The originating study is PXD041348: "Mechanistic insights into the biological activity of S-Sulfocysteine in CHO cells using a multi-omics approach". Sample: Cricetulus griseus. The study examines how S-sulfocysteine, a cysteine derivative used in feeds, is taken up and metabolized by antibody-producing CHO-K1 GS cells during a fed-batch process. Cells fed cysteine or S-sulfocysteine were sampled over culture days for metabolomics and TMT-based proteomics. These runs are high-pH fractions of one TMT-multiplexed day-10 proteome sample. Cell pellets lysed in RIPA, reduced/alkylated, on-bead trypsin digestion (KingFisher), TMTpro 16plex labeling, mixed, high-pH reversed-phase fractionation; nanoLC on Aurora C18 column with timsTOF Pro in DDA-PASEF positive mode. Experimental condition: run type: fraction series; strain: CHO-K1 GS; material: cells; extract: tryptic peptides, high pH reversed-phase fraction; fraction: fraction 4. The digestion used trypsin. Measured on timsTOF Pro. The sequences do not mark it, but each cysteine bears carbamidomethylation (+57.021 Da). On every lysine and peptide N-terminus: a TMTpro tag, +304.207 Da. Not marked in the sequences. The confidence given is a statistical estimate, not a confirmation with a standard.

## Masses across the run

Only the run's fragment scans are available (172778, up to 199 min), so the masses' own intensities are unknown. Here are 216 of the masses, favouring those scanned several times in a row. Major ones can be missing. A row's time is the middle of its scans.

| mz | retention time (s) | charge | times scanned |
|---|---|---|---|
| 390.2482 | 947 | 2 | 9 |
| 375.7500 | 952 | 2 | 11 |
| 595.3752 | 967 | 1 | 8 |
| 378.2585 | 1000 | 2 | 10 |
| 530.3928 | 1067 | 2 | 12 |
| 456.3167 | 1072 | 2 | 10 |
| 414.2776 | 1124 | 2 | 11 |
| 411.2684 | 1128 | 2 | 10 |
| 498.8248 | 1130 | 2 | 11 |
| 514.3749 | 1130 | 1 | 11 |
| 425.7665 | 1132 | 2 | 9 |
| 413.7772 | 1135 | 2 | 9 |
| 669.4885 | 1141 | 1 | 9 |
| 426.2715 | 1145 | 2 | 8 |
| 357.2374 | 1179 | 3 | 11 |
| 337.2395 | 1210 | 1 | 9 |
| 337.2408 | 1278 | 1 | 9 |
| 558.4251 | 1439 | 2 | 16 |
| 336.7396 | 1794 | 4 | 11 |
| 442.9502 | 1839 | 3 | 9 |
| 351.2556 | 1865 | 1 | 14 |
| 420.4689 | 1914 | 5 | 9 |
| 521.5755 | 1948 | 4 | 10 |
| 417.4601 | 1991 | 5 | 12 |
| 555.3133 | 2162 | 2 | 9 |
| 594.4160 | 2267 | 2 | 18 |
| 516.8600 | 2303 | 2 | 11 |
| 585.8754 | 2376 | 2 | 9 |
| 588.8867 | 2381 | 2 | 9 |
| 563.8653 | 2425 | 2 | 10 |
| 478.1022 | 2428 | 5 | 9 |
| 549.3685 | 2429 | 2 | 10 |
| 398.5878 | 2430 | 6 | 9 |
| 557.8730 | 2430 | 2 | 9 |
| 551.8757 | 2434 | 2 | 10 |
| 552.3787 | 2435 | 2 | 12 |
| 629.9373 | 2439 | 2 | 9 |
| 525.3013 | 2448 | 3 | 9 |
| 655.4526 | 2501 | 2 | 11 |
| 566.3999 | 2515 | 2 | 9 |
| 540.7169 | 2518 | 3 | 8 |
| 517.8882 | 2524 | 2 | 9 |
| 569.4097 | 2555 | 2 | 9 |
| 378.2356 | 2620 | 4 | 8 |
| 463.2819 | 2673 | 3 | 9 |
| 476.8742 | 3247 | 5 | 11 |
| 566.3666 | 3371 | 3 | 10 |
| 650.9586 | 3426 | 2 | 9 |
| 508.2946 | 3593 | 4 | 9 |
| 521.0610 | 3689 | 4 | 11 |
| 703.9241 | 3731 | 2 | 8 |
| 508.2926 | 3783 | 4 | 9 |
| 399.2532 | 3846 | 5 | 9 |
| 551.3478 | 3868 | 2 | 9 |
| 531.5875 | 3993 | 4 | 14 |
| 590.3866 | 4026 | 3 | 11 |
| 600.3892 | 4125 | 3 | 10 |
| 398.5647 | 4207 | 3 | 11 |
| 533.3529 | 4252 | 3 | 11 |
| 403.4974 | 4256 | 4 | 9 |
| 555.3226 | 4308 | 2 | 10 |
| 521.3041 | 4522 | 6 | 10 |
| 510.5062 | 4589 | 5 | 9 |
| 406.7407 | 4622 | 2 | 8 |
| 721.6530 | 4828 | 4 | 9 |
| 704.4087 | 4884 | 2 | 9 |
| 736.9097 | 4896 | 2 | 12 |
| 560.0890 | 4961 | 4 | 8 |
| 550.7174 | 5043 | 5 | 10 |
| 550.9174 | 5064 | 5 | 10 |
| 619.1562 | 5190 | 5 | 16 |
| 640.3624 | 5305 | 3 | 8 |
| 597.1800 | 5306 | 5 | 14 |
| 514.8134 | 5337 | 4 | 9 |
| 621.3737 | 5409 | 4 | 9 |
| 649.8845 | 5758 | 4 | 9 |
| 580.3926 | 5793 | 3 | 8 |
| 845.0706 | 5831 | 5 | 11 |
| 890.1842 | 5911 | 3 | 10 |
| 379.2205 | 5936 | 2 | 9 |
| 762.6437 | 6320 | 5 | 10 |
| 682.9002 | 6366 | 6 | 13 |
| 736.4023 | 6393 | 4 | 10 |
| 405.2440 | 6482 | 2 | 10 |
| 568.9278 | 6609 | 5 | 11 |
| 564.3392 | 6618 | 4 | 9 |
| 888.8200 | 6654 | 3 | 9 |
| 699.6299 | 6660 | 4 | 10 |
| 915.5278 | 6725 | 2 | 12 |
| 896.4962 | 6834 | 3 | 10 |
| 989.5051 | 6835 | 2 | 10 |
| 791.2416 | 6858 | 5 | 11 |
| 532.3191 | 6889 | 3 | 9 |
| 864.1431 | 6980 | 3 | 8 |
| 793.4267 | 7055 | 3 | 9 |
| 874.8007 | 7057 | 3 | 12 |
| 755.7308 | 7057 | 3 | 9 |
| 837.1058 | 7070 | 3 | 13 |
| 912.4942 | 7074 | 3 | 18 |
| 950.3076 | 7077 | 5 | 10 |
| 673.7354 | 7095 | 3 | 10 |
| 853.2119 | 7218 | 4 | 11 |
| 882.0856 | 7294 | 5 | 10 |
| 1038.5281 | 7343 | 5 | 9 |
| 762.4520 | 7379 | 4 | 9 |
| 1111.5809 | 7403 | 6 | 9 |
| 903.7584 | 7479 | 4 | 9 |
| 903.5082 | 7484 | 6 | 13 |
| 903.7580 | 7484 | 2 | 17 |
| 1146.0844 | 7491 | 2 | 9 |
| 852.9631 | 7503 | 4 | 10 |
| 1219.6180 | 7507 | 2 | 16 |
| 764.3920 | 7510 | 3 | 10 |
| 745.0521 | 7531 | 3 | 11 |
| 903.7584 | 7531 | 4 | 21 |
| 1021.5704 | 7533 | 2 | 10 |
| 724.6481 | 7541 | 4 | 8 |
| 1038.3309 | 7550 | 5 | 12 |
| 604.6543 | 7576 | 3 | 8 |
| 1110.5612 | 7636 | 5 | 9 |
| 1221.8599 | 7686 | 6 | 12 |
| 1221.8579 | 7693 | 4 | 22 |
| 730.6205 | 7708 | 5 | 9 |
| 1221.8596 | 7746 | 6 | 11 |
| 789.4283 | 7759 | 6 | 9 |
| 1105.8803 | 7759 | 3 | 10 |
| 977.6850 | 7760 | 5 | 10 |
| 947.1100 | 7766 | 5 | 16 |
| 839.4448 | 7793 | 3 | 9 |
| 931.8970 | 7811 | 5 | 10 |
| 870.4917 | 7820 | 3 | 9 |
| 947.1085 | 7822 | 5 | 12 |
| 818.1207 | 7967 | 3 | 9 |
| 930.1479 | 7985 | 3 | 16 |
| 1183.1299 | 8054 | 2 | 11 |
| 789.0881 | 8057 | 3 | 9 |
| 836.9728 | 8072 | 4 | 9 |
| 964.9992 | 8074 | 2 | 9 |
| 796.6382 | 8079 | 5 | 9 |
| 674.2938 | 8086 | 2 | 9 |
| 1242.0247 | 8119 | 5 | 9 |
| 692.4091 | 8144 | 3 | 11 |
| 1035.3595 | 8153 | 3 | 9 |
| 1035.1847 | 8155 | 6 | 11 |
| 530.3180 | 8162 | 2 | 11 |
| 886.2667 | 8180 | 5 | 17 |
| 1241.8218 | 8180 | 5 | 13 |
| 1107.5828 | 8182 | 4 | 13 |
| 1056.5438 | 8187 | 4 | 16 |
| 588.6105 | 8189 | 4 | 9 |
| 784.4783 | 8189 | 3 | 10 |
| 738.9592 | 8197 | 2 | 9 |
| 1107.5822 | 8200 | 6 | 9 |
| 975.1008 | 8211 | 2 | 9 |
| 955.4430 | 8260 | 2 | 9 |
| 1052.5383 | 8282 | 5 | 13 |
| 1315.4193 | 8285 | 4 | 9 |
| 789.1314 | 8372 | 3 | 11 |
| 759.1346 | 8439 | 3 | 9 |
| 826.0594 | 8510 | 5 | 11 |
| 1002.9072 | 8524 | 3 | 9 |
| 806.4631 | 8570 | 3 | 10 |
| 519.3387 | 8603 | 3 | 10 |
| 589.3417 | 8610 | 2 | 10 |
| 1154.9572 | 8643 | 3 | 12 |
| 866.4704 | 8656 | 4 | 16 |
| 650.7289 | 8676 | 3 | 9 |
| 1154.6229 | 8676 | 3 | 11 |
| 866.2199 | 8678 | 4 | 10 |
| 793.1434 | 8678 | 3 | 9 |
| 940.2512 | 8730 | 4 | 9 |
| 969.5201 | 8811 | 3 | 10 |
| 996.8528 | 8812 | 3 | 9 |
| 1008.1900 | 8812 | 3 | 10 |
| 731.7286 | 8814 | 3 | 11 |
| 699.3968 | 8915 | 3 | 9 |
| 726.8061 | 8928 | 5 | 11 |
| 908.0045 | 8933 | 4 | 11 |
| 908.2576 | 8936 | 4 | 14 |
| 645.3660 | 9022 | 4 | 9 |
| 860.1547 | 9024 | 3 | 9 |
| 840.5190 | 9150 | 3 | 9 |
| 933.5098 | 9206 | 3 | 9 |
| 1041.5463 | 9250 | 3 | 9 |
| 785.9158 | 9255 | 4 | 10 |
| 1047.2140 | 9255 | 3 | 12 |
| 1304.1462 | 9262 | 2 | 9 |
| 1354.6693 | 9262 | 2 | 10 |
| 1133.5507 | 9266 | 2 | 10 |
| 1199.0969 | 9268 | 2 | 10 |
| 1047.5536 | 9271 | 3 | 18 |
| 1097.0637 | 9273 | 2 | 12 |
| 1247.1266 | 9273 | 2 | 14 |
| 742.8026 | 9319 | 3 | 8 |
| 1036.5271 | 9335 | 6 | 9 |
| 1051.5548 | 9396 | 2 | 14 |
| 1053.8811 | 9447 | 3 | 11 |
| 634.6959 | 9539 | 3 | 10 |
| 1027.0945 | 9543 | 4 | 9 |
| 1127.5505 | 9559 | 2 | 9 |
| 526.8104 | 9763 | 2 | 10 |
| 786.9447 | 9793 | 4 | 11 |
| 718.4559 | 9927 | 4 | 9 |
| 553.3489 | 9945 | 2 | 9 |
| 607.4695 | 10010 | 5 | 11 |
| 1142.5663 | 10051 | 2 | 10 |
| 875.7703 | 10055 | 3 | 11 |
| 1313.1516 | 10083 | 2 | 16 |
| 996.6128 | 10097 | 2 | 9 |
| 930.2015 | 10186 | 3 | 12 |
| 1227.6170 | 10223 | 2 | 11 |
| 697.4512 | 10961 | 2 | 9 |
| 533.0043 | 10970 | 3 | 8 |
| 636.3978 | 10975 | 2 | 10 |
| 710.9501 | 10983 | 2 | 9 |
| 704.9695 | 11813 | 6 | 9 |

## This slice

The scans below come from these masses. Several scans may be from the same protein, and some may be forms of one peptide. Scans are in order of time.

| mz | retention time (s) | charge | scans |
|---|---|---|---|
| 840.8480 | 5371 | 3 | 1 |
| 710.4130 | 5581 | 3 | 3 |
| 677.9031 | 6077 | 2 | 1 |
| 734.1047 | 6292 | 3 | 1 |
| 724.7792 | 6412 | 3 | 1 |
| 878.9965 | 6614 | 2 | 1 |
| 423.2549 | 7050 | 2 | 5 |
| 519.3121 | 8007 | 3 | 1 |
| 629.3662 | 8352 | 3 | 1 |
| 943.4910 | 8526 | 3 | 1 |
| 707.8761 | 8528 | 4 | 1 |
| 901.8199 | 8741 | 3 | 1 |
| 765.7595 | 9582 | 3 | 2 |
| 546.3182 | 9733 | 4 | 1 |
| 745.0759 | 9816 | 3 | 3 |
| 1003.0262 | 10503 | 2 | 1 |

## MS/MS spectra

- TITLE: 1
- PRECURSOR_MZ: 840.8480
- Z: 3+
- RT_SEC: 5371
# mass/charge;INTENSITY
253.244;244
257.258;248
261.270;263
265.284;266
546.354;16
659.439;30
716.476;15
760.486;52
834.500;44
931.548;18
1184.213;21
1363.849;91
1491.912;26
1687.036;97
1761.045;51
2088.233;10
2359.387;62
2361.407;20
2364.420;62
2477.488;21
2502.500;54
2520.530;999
Identified fragments: 834.500 is y5 | 1363.849 is y7 +PK | 1491.912 is y9 +GA | 1761.045 is y12 +PAT | 931.548 is y13 2+ +T | 546.354 is b2 +QL | 659.439 is b3 +L | 760.486 is b4 +T | 1687.036 is b11 | 2520.530 is p
Top candidate: QLLTPATGAPKPQGTK [0.90]
From: DNA-directed RNA polymerase subunit (Polr1a, A0A9J7GIK1)

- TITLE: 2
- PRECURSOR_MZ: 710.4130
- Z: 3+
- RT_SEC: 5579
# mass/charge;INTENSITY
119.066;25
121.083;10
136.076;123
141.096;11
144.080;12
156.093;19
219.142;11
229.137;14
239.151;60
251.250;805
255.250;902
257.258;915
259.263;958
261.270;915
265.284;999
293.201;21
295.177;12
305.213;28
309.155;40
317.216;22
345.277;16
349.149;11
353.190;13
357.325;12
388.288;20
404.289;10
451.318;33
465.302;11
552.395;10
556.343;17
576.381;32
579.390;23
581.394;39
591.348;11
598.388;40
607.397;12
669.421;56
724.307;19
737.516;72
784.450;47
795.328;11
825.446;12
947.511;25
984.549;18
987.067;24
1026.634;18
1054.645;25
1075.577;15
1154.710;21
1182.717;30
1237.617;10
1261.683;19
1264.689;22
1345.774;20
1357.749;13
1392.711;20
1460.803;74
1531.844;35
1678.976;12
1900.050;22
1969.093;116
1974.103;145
Identified fragments: 451.318 is y1 +K | 598.388 is y2 +F | 669.421 is y3 +A | 784.450 is y4 +D | 947.511 is y5 +Y | 1075.577 is y7 +GA | 1392.711 is y10 +PGY | 737.516 is b1 +K | 1054.645 is b4 +PGY | 556.343 is b5 2+ +G | 1182.717 is b6 +A | 1345.774 is b7 +Y | 1460.803 is b8 +D | 1531.844 is b9 +A | 1154.710 is a6 | 136.076 is imm. Y | 305.213 is whole tag
Top candidate: KPGYGAYDAFK [0.90]
From: Eukaryotic translation initiation factor 2 subunit 1 (Eif2s1, G3H1M4)

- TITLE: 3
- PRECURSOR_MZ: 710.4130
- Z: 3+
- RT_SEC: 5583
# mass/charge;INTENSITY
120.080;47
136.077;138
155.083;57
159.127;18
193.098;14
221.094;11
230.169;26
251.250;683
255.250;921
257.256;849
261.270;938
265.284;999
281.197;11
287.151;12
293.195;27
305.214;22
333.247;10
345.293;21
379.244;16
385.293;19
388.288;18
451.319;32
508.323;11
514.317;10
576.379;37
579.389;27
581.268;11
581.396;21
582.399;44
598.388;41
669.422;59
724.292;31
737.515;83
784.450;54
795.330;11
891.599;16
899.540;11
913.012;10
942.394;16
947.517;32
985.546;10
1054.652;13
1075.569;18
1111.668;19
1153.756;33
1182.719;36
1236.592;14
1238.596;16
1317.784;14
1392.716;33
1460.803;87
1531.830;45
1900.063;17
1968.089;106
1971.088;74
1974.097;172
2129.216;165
The same precursor as scan 2 and at about the same time. Shared peaks include scan 2's b9, y1, y2, y3, y4, y5, y7 and y10.
Identified fragments: 451.319 is y1 +K | 598.388 is y2 +F | 669.422 is y3 +A | 784.450 is y4 +D | 947.517 is y5 +Y | 1075.569 is y7 +GA | 1392.716 is y10 +PGY | 737.515 is b1 +K | 891.599 is b3 +PG | 1054.652 is b4 +Y | 1111.668 is b5 +G | 1182.719 is b6 +A | 1460.803 is b8 +YD | 1531.830 is b9 +A | 2129.216 is p | 120.080 is imm. F | 136.077 is imm. Y | 305.214 is whole tag
Top candidate: KPGYGAYDAFK [0.90]
From: Eukaryotic translation initiation factor 2 subunit 1 (Eif2s1, G3H1M4)

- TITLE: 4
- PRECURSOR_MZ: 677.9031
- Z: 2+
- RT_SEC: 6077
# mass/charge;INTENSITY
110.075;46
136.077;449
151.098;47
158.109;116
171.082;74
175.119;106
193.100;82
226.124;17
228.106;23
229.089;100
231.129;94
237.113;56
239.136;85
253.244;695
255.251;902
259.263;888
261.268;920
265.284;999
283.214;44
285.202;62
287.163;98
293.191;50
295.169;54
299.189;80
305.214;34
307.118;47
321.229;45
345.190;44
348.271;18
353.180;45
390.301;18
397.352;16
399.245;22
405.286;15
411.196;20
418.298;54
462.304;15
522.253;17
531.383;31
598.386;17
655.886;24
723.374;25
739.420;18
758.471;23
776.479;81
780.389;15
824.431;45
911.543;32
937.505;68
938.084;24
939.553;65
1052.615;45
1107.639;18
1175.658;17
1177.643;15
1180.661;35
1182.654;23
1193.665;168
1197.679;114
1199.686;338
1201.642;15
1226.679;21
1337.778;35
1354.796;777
Identified fragments: 175.119 is y1 +R | 723.374 is y6 | 824.431 is y7 +T | 937.505 is y8 +L | 418.298 is b1 +L | 531.383 is b2 +L | 776.479 is b5 +TSG | 939.553 is b6 +Y | 1052.615 is b7 +L | 758.471 is b5-H2O | 390.301 is a1 | 1354.796 is p | 136.077 is imm. Y | 305.214 is whole tag
Top candidate: LLTSGYLQR [0.90]
From: Ubiquitin thioesterase (Otub1, A0A9J7FMQ0)

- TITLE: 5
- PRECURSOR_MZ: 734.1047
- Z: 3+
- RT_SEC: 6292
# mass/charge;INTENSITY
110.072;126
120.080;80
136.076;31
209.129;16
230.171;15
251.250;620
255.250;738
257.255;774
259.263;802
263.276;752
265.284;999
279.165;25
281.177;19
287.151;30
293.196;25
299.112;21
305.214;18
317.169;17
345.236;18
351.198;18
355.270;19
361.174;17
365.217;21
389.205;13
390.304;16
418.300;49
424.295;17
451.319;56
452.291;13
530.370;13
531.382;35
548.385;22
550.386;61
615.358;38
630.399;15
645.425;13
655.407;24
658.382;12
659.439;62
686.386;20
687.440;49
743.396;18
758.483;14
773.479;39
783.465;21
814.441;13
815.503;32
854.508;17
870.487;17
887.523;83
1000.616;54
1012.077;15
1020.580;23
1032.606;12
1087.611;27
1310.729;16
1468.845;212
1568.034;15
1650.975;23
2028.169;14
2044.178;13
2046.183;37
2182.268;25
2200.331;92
Identified fragments: 451.319 is y1 +K | 550.386 is y2 +V | 687.440 is y3 +H | 758.483 is y4 +A | 815.503 is y5 +G | 1087.611 is y8 +GSQ | 418.300 is b1 +I | 531.382 is b2 +L | 659.439 is b3 +Q | 773.479 is b4 +N | 887.523 is b5 +N | 1000.616 is b6 +L | 870.487 is b5-NH3 | 390.304 is a1 | 110.072 is imm. H | 305.214 is whole tag
Top candidate: ILQNNLLGSQGAHVK [0.90]
From: DNA-directed RNA polymerase subunit (Polr1a, A0A9J7GIK1)
Likely interfering peptide: FYAGAGFK (2+), giving 655.407 is y3 | 686.386 is b3 | 783.465 is y5 | 814.441 is b5 | 854.508 is y6

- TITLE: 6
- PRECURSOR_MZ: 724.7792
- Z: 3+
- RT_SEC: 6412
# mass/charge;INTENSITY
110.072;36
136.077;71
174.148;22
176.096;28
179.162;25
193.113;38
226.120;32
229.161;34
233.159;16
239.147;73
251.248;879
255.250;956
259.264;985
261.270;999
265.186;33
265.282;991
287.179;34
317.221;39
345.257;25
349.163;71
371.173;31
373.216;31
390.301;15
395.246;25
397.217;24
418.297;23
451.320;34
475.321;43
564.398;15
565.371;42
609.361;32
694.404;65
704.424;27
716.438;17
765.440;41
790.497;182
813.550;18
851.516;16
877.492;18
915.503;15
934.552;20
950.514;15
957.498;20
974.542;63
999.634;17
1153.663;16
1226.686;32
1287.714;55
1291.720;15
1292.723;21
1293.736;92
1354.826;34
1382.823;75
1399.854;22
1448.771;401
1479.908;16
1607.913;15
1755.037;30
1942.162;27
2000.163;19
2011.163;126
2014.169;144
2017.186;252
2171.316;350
Identified fragments: 451.320 is y1 +K | 564.398 is y2 +L | 790.497 is y4 +PE | 1755.037 is y10 | 418.297 is b1 +L | 565.371 is b2 +F | 694.404 is b3 +E | 765.440 is b4 +A | 950.514 is b6 +QG | 1382.823 is b7 +K | 1479.908 is b8 +P | 390.301 is a1 | 1354.826 is a7
Top candidate: LFEAQGKPELK [0.90]
From: p53 and DNA damage-regulated protein 1 (Pdrg1, G3HEA1)

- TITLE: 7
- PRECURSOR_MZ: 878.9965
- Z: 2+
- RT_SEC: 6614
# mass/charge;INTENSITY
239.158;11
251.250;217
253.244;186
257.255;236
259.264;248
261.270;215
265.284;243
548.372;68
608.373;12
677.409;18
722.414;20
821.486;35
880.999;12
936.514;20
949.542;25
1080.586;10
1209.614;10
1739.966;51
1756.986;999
Identified fragments: 548.372 is y2 +PK | 677.409 is y3 +E | 936.514 is y5 +QM | 608.373 is b3 +GVF | 722.414 is b4 +N | 821.486 is b5 +V | 949.542 is b6 +Q | 1080.586 is b7 +M | 1209.614 is b8 +E | 1756.986 is p
Top candidate: GVFNVQMEPK [0.90]
From: Eukaryotic translation initiation factor 2 subunit 1 (Eif2s1, G3H1M4)

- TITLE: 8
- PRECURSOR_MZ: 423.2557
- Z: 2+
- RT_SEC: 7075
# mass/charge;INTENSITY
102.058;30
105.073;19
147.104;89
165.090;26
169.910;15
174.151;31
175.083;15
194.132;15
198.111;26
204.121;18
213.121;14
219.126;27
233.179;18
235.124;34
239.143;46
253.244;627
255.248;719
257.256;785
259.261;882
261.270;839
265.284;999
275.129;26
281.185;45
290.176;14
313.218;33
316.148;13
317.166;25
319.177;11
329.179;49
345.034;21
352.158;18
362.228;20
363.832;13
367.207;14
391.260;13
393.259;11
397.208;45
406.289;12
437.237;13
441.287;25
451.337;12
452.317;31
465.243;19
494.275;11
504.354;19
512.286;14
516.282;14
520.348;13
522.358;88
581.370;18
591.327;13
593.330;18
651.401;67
Identified fragments: no ion series assigned
Top candidate: none found

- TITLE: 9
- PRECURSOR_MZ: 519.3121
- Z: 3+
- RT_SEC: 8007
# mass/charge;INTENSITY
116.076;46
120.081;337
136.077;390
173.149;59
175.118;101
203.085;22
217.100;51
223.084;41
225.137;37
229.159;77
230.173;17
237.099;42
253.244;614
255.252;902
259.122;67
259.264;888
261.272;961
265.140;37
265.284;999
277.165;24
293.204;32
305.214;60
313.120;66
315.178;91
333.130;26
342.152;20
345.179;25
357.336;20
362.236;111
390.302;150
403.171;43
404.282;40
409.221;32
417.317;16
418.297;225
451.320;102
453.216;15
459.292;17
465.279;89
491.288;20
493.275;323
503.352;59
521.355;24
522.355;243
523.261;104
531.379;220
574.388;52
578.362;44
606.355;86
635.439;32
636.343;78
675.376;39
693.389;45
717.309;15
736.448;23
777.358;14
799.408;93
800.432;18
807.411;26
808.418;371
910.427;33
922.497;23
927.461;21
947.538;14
Identified fragments: 451.320 is y1 +K | 522.355 is y2 +A | 635.439 is y3 +L | 362.236 is b1 +G | 493.275 is b2 +M | 606.355 is b3 +I | 693.389 is b4 +S | 808.418 is b5 +D | 675.376 is b4-H2O | 465.279 is a2 | 578.362 is a3 | 305.214 is whole tag
Top candidate: GMISDLLAK [0.90]
From: Plasminogen activator inhibitor 1 (Serpine1, A0A3L7HLU5)

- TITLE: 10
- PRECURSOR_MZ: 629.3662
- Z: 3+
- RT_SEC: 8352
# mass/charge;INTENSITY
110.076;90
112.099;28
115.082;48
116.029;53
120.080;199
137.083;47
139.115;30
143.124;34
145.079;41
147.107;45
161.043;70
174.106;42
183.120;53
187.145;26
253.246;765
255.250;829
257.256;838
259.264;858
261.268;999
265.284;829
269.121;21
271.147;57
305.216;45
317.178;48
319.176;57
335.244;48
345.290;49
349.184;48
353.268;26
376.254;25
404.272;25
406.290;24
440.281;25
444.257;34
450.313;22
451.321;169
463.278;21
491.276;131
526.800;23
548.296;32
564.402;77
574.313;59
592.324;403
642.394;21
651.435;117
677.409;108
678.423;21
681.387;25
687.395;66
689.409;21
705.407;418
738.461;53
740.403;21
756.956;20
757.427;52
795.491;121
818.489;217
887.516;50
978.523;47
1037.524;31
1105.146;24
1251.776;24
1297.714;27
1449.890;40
Identified fragments: 451.321 is y1 +K | 564.402 is y2 +L | 651.435 is y3 +S | 738.461 is y4 +S | 795.491 is y5 +G | 376.254 is b1 +A | 491.276 is b2 +D | 592.324 is b3 +T | 705.407 is b4 +I | 818.489 is b5 +L | 978.523 is b6 +C | 689.409 is y10-H2O 2+ | 574.313 is b3-H2O | 687.395 is b4-H2O | 463.278 is a2 | 677.409 is a4 | 305.216 is whole tag
Top candidate: ADTILCLGSSLK [0.99]
From: ethanolamine-phosphate cytidylyltransferase (H671_7g18351, A0A061I3B5)

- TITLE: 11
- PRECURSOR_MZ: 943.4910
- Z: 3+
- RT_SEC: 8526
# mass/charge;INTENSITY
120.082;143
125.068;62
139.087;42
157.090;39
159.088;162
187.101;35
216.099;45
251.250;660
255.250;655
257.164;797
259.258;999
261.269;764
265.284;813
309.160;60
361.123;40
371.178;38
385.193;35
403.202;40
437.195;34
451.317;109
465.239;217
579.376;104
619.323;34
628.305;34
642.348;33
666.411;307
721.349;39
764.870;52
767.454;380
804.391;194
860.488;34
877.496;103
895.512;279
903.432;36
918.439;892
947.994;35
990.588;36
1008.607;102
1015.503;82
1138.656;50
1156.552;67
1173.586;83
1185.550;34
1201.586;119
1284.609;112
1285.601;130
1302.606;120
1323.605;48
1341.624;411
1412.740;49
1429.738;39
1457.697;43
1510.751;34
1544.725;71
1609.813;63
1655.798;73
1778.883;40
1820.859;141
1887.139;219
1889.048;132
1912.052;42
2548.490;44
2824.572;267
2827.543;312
Identified fragments: 451.317 is y1 +K | 579.376 is y2 +Q | 666.411 is y3 +S | 767.454 is y4 +T | 895.512 is y5 +Q | 1008.607 is y6 +L | 465.239 is b1 +C | 619.323 is b3 +PG | 804.391 is b5 +GQ | 918.439 is b6 +N | 1015.503 is b7 +P | 1201.586 is b8 +W | 1302.606 is b9 +T | 1820.859 is b14 | 877.496 is y5-H2O | 990.588 is y6-H2O | 1138.656 is y7-NH3 | 1284.609 is b9-H2O | 1285.601 is b9-NH3 | 1341.624 is b10-H2O | 1655.798 is b13-H2O | 628.305 is internal PWTGVS | 120.082 is imm. F
Top candidate: CPGGQNPWTGVSQFLQTSQK [0.99]
From: ethanolamine-phosphate cytidylyltransferase (H671_7g18351, A0A061I3B5)

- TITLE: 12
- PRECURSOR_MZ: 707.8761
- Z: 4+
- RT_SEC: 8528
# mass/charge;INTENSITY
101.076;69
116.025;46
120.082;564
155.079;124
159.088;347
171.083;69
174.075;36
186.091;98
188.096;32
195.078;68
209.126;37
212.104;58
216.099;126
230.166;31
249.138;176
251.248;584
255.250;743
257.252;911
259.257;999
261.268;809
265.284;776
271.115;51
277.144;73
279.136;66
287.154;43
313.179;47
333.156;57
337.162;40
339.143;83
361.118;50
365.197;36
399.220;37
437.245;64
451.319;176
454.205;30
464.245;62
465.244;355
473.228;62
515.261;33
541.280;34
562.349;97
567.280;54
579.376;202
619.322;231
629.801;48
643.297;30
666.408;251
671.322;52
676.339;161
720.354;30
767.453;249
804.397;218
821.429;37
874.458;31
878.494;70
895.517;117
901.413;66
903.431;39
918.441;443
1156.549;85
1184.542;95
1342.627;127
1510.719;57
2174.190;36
Same neutral mass as scan 11, in a different charge state and at about the same time. The peaks in common include scan 11's b3, b5, b6, y1, y2, y3, y4 and y5.
Identified fragments: 451.319 is y1 +K | 579.376 is y2 +Q | 666.408 is y3 +S | 767.453 is y4 +T | 895.517 is y5 +Q | 465.244 is b1 +C | 619.322 is b3 +PG | 676.339 is b4 +G | 804.397 is b5 +Q | 918.441 is b6 +N | 562.349 is y2-NH3 | 878.494 is y5-NH3 | 901.413 is b6-NH3 | 1184.542 is b8-NH3 | 437.245 is a1 | 212.104 is internal PGG | 454.205 is internal PGGQN | 120.082 is imm. F
Top candidate: CPGGQNPWTGVSQFLQTSQK [0.99]
From: ethanolamine-phosphate cytidylyltransferase (H671_7g18351, A0A061I3B5)

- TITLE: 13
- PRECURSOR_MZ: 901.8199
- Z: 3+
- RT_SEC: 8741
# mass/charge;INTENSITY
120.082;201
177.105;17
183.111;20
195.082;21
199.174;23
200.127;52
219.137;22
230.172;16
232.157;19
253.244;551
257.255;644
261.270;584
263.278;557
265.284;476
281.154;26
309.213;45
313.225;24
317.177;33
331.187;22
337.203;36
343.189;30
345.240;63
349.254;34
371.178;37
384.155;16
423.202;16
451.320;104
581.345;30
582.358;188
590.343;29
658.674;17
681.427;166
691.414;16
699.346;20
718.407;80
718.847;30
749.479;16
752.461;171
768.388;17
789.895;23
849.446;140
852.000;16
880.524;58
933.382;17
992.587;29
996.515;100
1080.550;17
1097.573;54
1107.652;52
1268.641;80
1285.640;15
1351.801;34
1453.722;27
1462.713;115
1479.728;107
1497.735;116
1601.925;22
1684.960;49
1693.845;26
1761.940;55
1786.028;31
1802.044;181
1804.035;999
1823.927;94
Identified fragments: 451.320 is y1 +K | 582.358 is y2 +M | 681.427 is y3 +V | 752.461 is y4 +A | 880.524 is y5 +Q | 1107.652 is y7 +NL | 590.343 is b3 +LGD | 718.407 is b4 +Q | 849.446 is b5 +M | 996.515 is b6 +F | 1097.573 is b7 +T | 1268.641 is b9 +NG | 1497.735 is b11 +QT | 1823.927 is b14 +VNL | 1479.728 is b11-H2O | 120.082 is imm. F
Top candidate: LGDQMFTNGQTVNLQAVMK [0.99]
From: DNA-directed RNA polymerase subunit (Polr1a, A0A9J7GIK1)

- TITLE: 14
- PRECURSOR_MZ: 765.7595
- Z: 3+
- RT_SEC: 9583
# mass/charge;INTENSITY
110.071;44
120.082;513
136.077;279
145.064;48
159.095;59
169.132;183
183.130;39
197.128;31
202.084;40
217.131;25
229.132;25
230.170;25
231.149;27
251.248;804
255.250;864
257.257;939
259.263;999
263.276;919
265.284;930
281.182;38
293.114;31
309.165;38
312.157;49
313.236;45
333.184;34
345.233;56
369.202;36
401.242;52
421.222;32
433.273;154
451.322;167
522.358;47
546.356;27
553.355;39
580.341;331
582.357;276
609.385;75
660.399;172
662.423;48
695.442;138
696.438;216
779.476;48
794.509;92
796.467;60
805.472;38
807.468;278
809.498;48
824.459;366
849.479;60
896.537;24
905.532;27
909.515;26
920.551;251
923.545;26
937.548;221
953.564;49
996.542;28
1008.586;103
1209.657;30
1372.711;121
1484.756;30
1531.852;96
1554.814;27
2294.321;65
Identified fragments: 451.322 is y1 +K | 582.357 is y2 +M | 695.442 is y3 +I | 794.509 is y4 +V | 923.545 is y5 +E | 433.273 is b1 +Q | 580.341 is b2 +F | 824.459 is b4 +PF | 937.548 is b5 +L | 1008.586 is b6 +A | 1209.657 is b8 +SN | 1372.711 is b9 +Y | 905.532 is y5-H2O | 849.479 is y12-H2O 2+ | 1484.756 is b10-NH3 | 796.467 is a4 | 120.082 is imm. F | 136.077 is imm. Y
Top candidate: QFPFLASNYEVIMK [0.99]
From: DNA-directed RNA polymerase subunit (Polr1a, A0A9J7GIK1)

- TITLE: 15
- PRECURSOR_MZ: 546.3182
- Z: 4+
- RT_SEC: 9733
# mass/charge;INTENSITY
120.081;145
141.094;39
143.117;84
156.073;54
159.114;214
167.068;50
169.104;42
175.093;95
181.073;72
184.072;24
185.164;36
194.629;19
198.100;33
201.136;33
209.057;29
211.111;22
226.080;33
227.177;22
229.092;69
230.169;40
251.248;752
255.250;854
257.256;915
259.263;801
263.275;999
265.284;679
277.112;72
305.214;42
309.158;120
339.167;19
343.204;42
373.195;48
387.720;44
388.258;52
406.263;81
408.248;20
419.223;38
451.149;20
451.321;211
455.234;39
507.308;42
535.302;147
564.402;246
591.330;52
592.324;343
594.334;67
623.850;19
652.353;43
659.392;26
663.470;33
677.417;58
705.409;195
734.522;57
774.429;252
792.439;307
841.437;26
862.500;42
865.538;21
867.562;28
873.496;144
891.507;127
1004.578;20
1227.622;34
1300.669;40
Identified fragments: 451.321 is y1 +K | 564.402 is y2 +I | 663.470 is y3 +V | 865.538 is y5 +MA | 406.263 is b1 +T | 535.302 is b2 +E | 592.324 is b3 +G | 705.409 is b4 +L | 792.439 is b5 +S | 891.507 is b6 +V | 774.429 is b5-H2O | 873.496 is b6-H2O | 507.308 is a2 | 677.417 is a4 | 305.214 is whole tag
Top candidate: TEGLSVLNQAMAVIK [0.90]
From: Eukaryotic translation initiation factor 2 subunit 1 (Eif2s1, G3H1M4)

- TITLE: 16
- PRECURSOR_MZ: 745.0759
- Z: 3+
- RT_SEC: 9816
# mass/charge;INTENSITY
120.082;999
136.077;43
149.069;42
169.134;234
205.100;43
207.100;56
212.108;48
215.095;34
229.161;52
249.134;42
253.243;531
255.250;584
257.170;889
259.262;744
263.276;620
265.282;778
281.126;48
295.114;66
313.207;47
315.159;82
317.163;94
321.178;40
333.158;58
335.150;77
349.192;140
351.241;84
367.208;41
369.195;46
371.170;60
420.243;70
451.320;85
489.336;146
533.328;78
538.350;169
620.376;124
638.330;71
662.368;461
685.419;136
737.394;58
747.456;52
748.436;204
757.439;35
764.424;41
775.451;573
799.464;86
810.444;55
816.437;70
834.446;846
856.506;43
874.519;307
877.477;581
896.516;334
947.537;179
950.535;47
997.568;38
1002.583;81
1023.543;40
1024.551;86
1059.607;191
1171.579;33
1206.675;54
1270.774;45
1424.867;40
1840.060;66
Identified fragments: 451.320 is y1 +K | 538.350 is y2 +S | 685.419 is y3 +F | 799.464 is y4 +N | 896.516 is y5 +P | 420.243 is b1 +D | 533.328 is b2 +L | 662.368 is b3 +E | 775.451 is b4 +L | 874.519 is b5 +V | 1002.583 is b6 +Q | 1059.607 is b7 +G | 1206.675 is b8 +F | 757.439 is b4-H2O | 856.506 is b5-H2O | 747.456 is a4 | 333.158 is internal QGF | 120.082 is imm. F
Top candidate: DLELVQGFMPNFSK [0.99]
From: Plasminogen activator inhibitor 1 (Serpine1, A0A3L7HLU5)
Likely interfering peptide: LAMQEFM[+15.9949]ILPVGASTFR (3+), giving 489.336 is b2 | 620.376 is b3 | 638.330 is y6 | 737.394 is y7 | 748.436 is b4 | 834.446 is y8 | 877.477 is b5 | 947.537 is y9 | 1024.551 is b6 | 1171.579 is b7

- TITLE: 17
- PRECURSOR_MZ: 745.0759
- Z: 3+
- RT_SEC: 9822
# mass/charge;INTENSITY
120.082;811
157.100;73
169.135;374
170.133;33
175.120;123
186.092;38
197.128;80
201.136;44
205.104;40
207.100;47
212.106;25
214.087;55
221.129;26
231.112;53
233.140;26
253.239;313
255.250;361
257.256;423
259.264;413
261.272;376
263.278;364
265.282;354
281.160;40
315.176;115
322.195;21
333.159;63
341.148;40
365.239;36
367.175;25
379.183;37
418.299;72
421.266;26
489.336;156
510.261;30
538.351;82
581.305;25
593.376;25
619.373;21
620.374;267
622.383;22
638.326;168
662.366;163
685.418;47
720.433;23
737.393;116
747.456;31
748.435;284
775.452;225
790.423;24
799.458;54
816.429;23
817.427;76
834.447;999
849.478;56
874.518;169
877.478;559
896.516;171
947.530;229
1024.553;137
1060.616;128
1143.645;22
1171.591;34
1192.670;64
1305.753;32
Same precursor as scan 16 and at about the same time. Shared peaks include scan 16's b3, b4, b5, y2, y3, y4 and y5.
Identified fragments: 538.351 is y2 +SK | 685.418 is y3 +F | 799.458 is y4 +N | 896.516 is y5 +P | 662.366 is b3 +DLE | 775.452 is b4 +L | 874.518 is b5 +V | 747.456 is a4 | 120.082 is imm. F
Top candidate: DLELVQGFMPNFSK [0.98]
From: Plasminogen activator inhibitor 1 (Serpine1, A0A3L7HLU5)
Likely interfering peptide: LAMQEFM[+15.9949]ILPVGASTFR (3+), giving 175.120 is y1 | 489.336 is b2 | 581.305 is y5 | 620.374 is b3 | 638.326 is y6 | 737.393 is y7 | 748.435 is b4 | 834.447 is y8 | 877.478 is b5 | 947.530 is y9 | 1060.616 is y10

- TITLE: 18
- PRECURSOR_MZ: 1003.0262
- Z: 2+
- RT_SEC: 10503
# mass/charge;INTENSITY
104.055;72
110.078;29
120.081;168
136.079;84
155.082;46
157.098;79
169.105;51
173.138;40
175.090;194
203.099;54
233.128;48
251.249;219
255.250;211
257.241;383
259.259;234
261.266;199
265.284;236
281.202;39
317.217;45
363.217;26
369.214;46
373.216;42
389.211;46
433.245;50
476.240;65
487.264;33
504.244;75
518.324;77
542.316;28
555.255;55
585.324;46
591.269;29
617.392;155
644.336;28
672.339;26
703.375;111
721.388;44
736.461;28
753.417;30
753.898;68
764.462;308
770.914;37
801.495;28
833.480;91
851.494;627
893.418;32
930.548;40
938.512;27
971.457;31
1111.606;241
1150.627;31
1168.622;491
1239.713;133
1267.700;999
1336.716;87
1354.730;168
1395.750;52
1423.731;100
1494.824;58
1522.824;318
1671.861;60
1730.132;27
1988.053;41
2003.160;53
Identified fragments: 518.324 is b2 +NV | 617.392 is b3 +V | 764.462 is b4 +F | 851.494 is b5 +S | 1111.606 is b7 +PY | 1168.622 is b8 +G | 1267.700 is b9 +V | 1354.730 is b10 +S | 1671.861 is b13 +SVM | 833.480 is b5-H2O | 930.548 is b6-H2O | 1150.627 is b8-H2O | 1336.716 is b10-H2O | 1423.731 is b11-H2O | 1522.824 is b12-H2O | 736.461 is a4 | 157.098 is internal GV | 433.245 is internal VVFS | 504.244 is internal PYGVS | 104.055 is imm. M | 120.081 is imm. F
Top candidate: NVVFSPYGVSSVMAML [0.99]
From: Plasminogen activator inhibitor 1 (Serpine1, A0A3L7HLU5)

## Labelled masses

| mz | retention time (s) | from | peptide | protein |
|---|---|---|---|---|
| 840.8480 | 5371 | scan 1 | QLLTPATGAPKPQGTK | Polr1a |
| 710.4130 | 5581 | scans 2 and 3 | KPGYGAYDAFK | Eif2s1 |
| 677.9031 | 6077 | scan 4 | LLTSGYLQR | Otub1 |
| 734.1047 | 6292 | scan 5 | ILQNNLLGSQGAHVK | Polr1a |
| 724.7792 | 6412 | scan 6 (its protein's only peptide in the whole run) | LFEAQGKPELK | Pdrg1 (rests on one peptide) |
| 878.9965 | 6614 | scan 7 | GVFNVQMEPK | Eif2s1 |
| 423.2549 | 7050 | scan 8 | unassigned | - |
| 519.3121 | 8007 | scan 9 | GMISDLLAK | Serpine1 |
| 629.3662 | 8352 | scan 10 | ADTILCLGSSLK | ethanolamine-phosphate cytidylyltransferase (A0A061I3B5) |
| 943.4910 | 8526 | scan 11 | CPGGQNPWTGVSQFLQTSQK | ethanolamine-phosphate cytidylyltransferase (A0A061I3B5) |
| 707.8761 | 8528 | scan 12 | CPGGQNPWTGVSQFLQTSQK | ethanolamine-phosphate cytidylyltransferase (A0A061I3B5) |
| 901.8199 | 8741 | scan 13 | LGDQMFTNGQTVNLQAVMK | Polr1a |
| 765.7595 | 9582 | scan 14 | QFPFLASNYEVIMK | Polr1a |
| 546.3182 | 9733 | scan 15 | TEGLSVLNQAMAVIK | Eif2s1 |
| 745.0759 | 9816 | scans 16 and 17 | DLELVQGFMPNFSK | Serpine1 |
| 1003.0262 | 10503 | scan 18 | NVVFSPYGVSSVMAML | Serpine1 |

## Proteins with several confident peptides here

- Scans 1, 5, 13 and 14: 4 peptides of DNA-directed RNA polymerase subunit (Polr1a, A0A9J7GIK1). These scans cover residues 168-182, 322-340, 528-543 and 1043-1056 of its 1718 residues.
- Scans 2, 3, 7 and 15: 3 peptides of Eukaryotic translation initiation factor 2 subunit 1 (Eif2s1, G3H1M4). These scans cover residues 144-154, 245-259 and 267-276 of its 315 residues.
- Scans 9, 16, 17 and 18: 3 peptides of Plasminogen activator inhibitor 1 (Serpine1, A0A3L7HLU5). These scans cover residues 54-69, 125-138 and 169-177 of its 402 residues.
- Scans 10, 11 and 12: 2 peptides of ethanolamine-phosphate cytidylyltransferase (H671_7g18351, A0A061I3B5). These scans cover residues 166-177 and 451-470 of its 821 residues.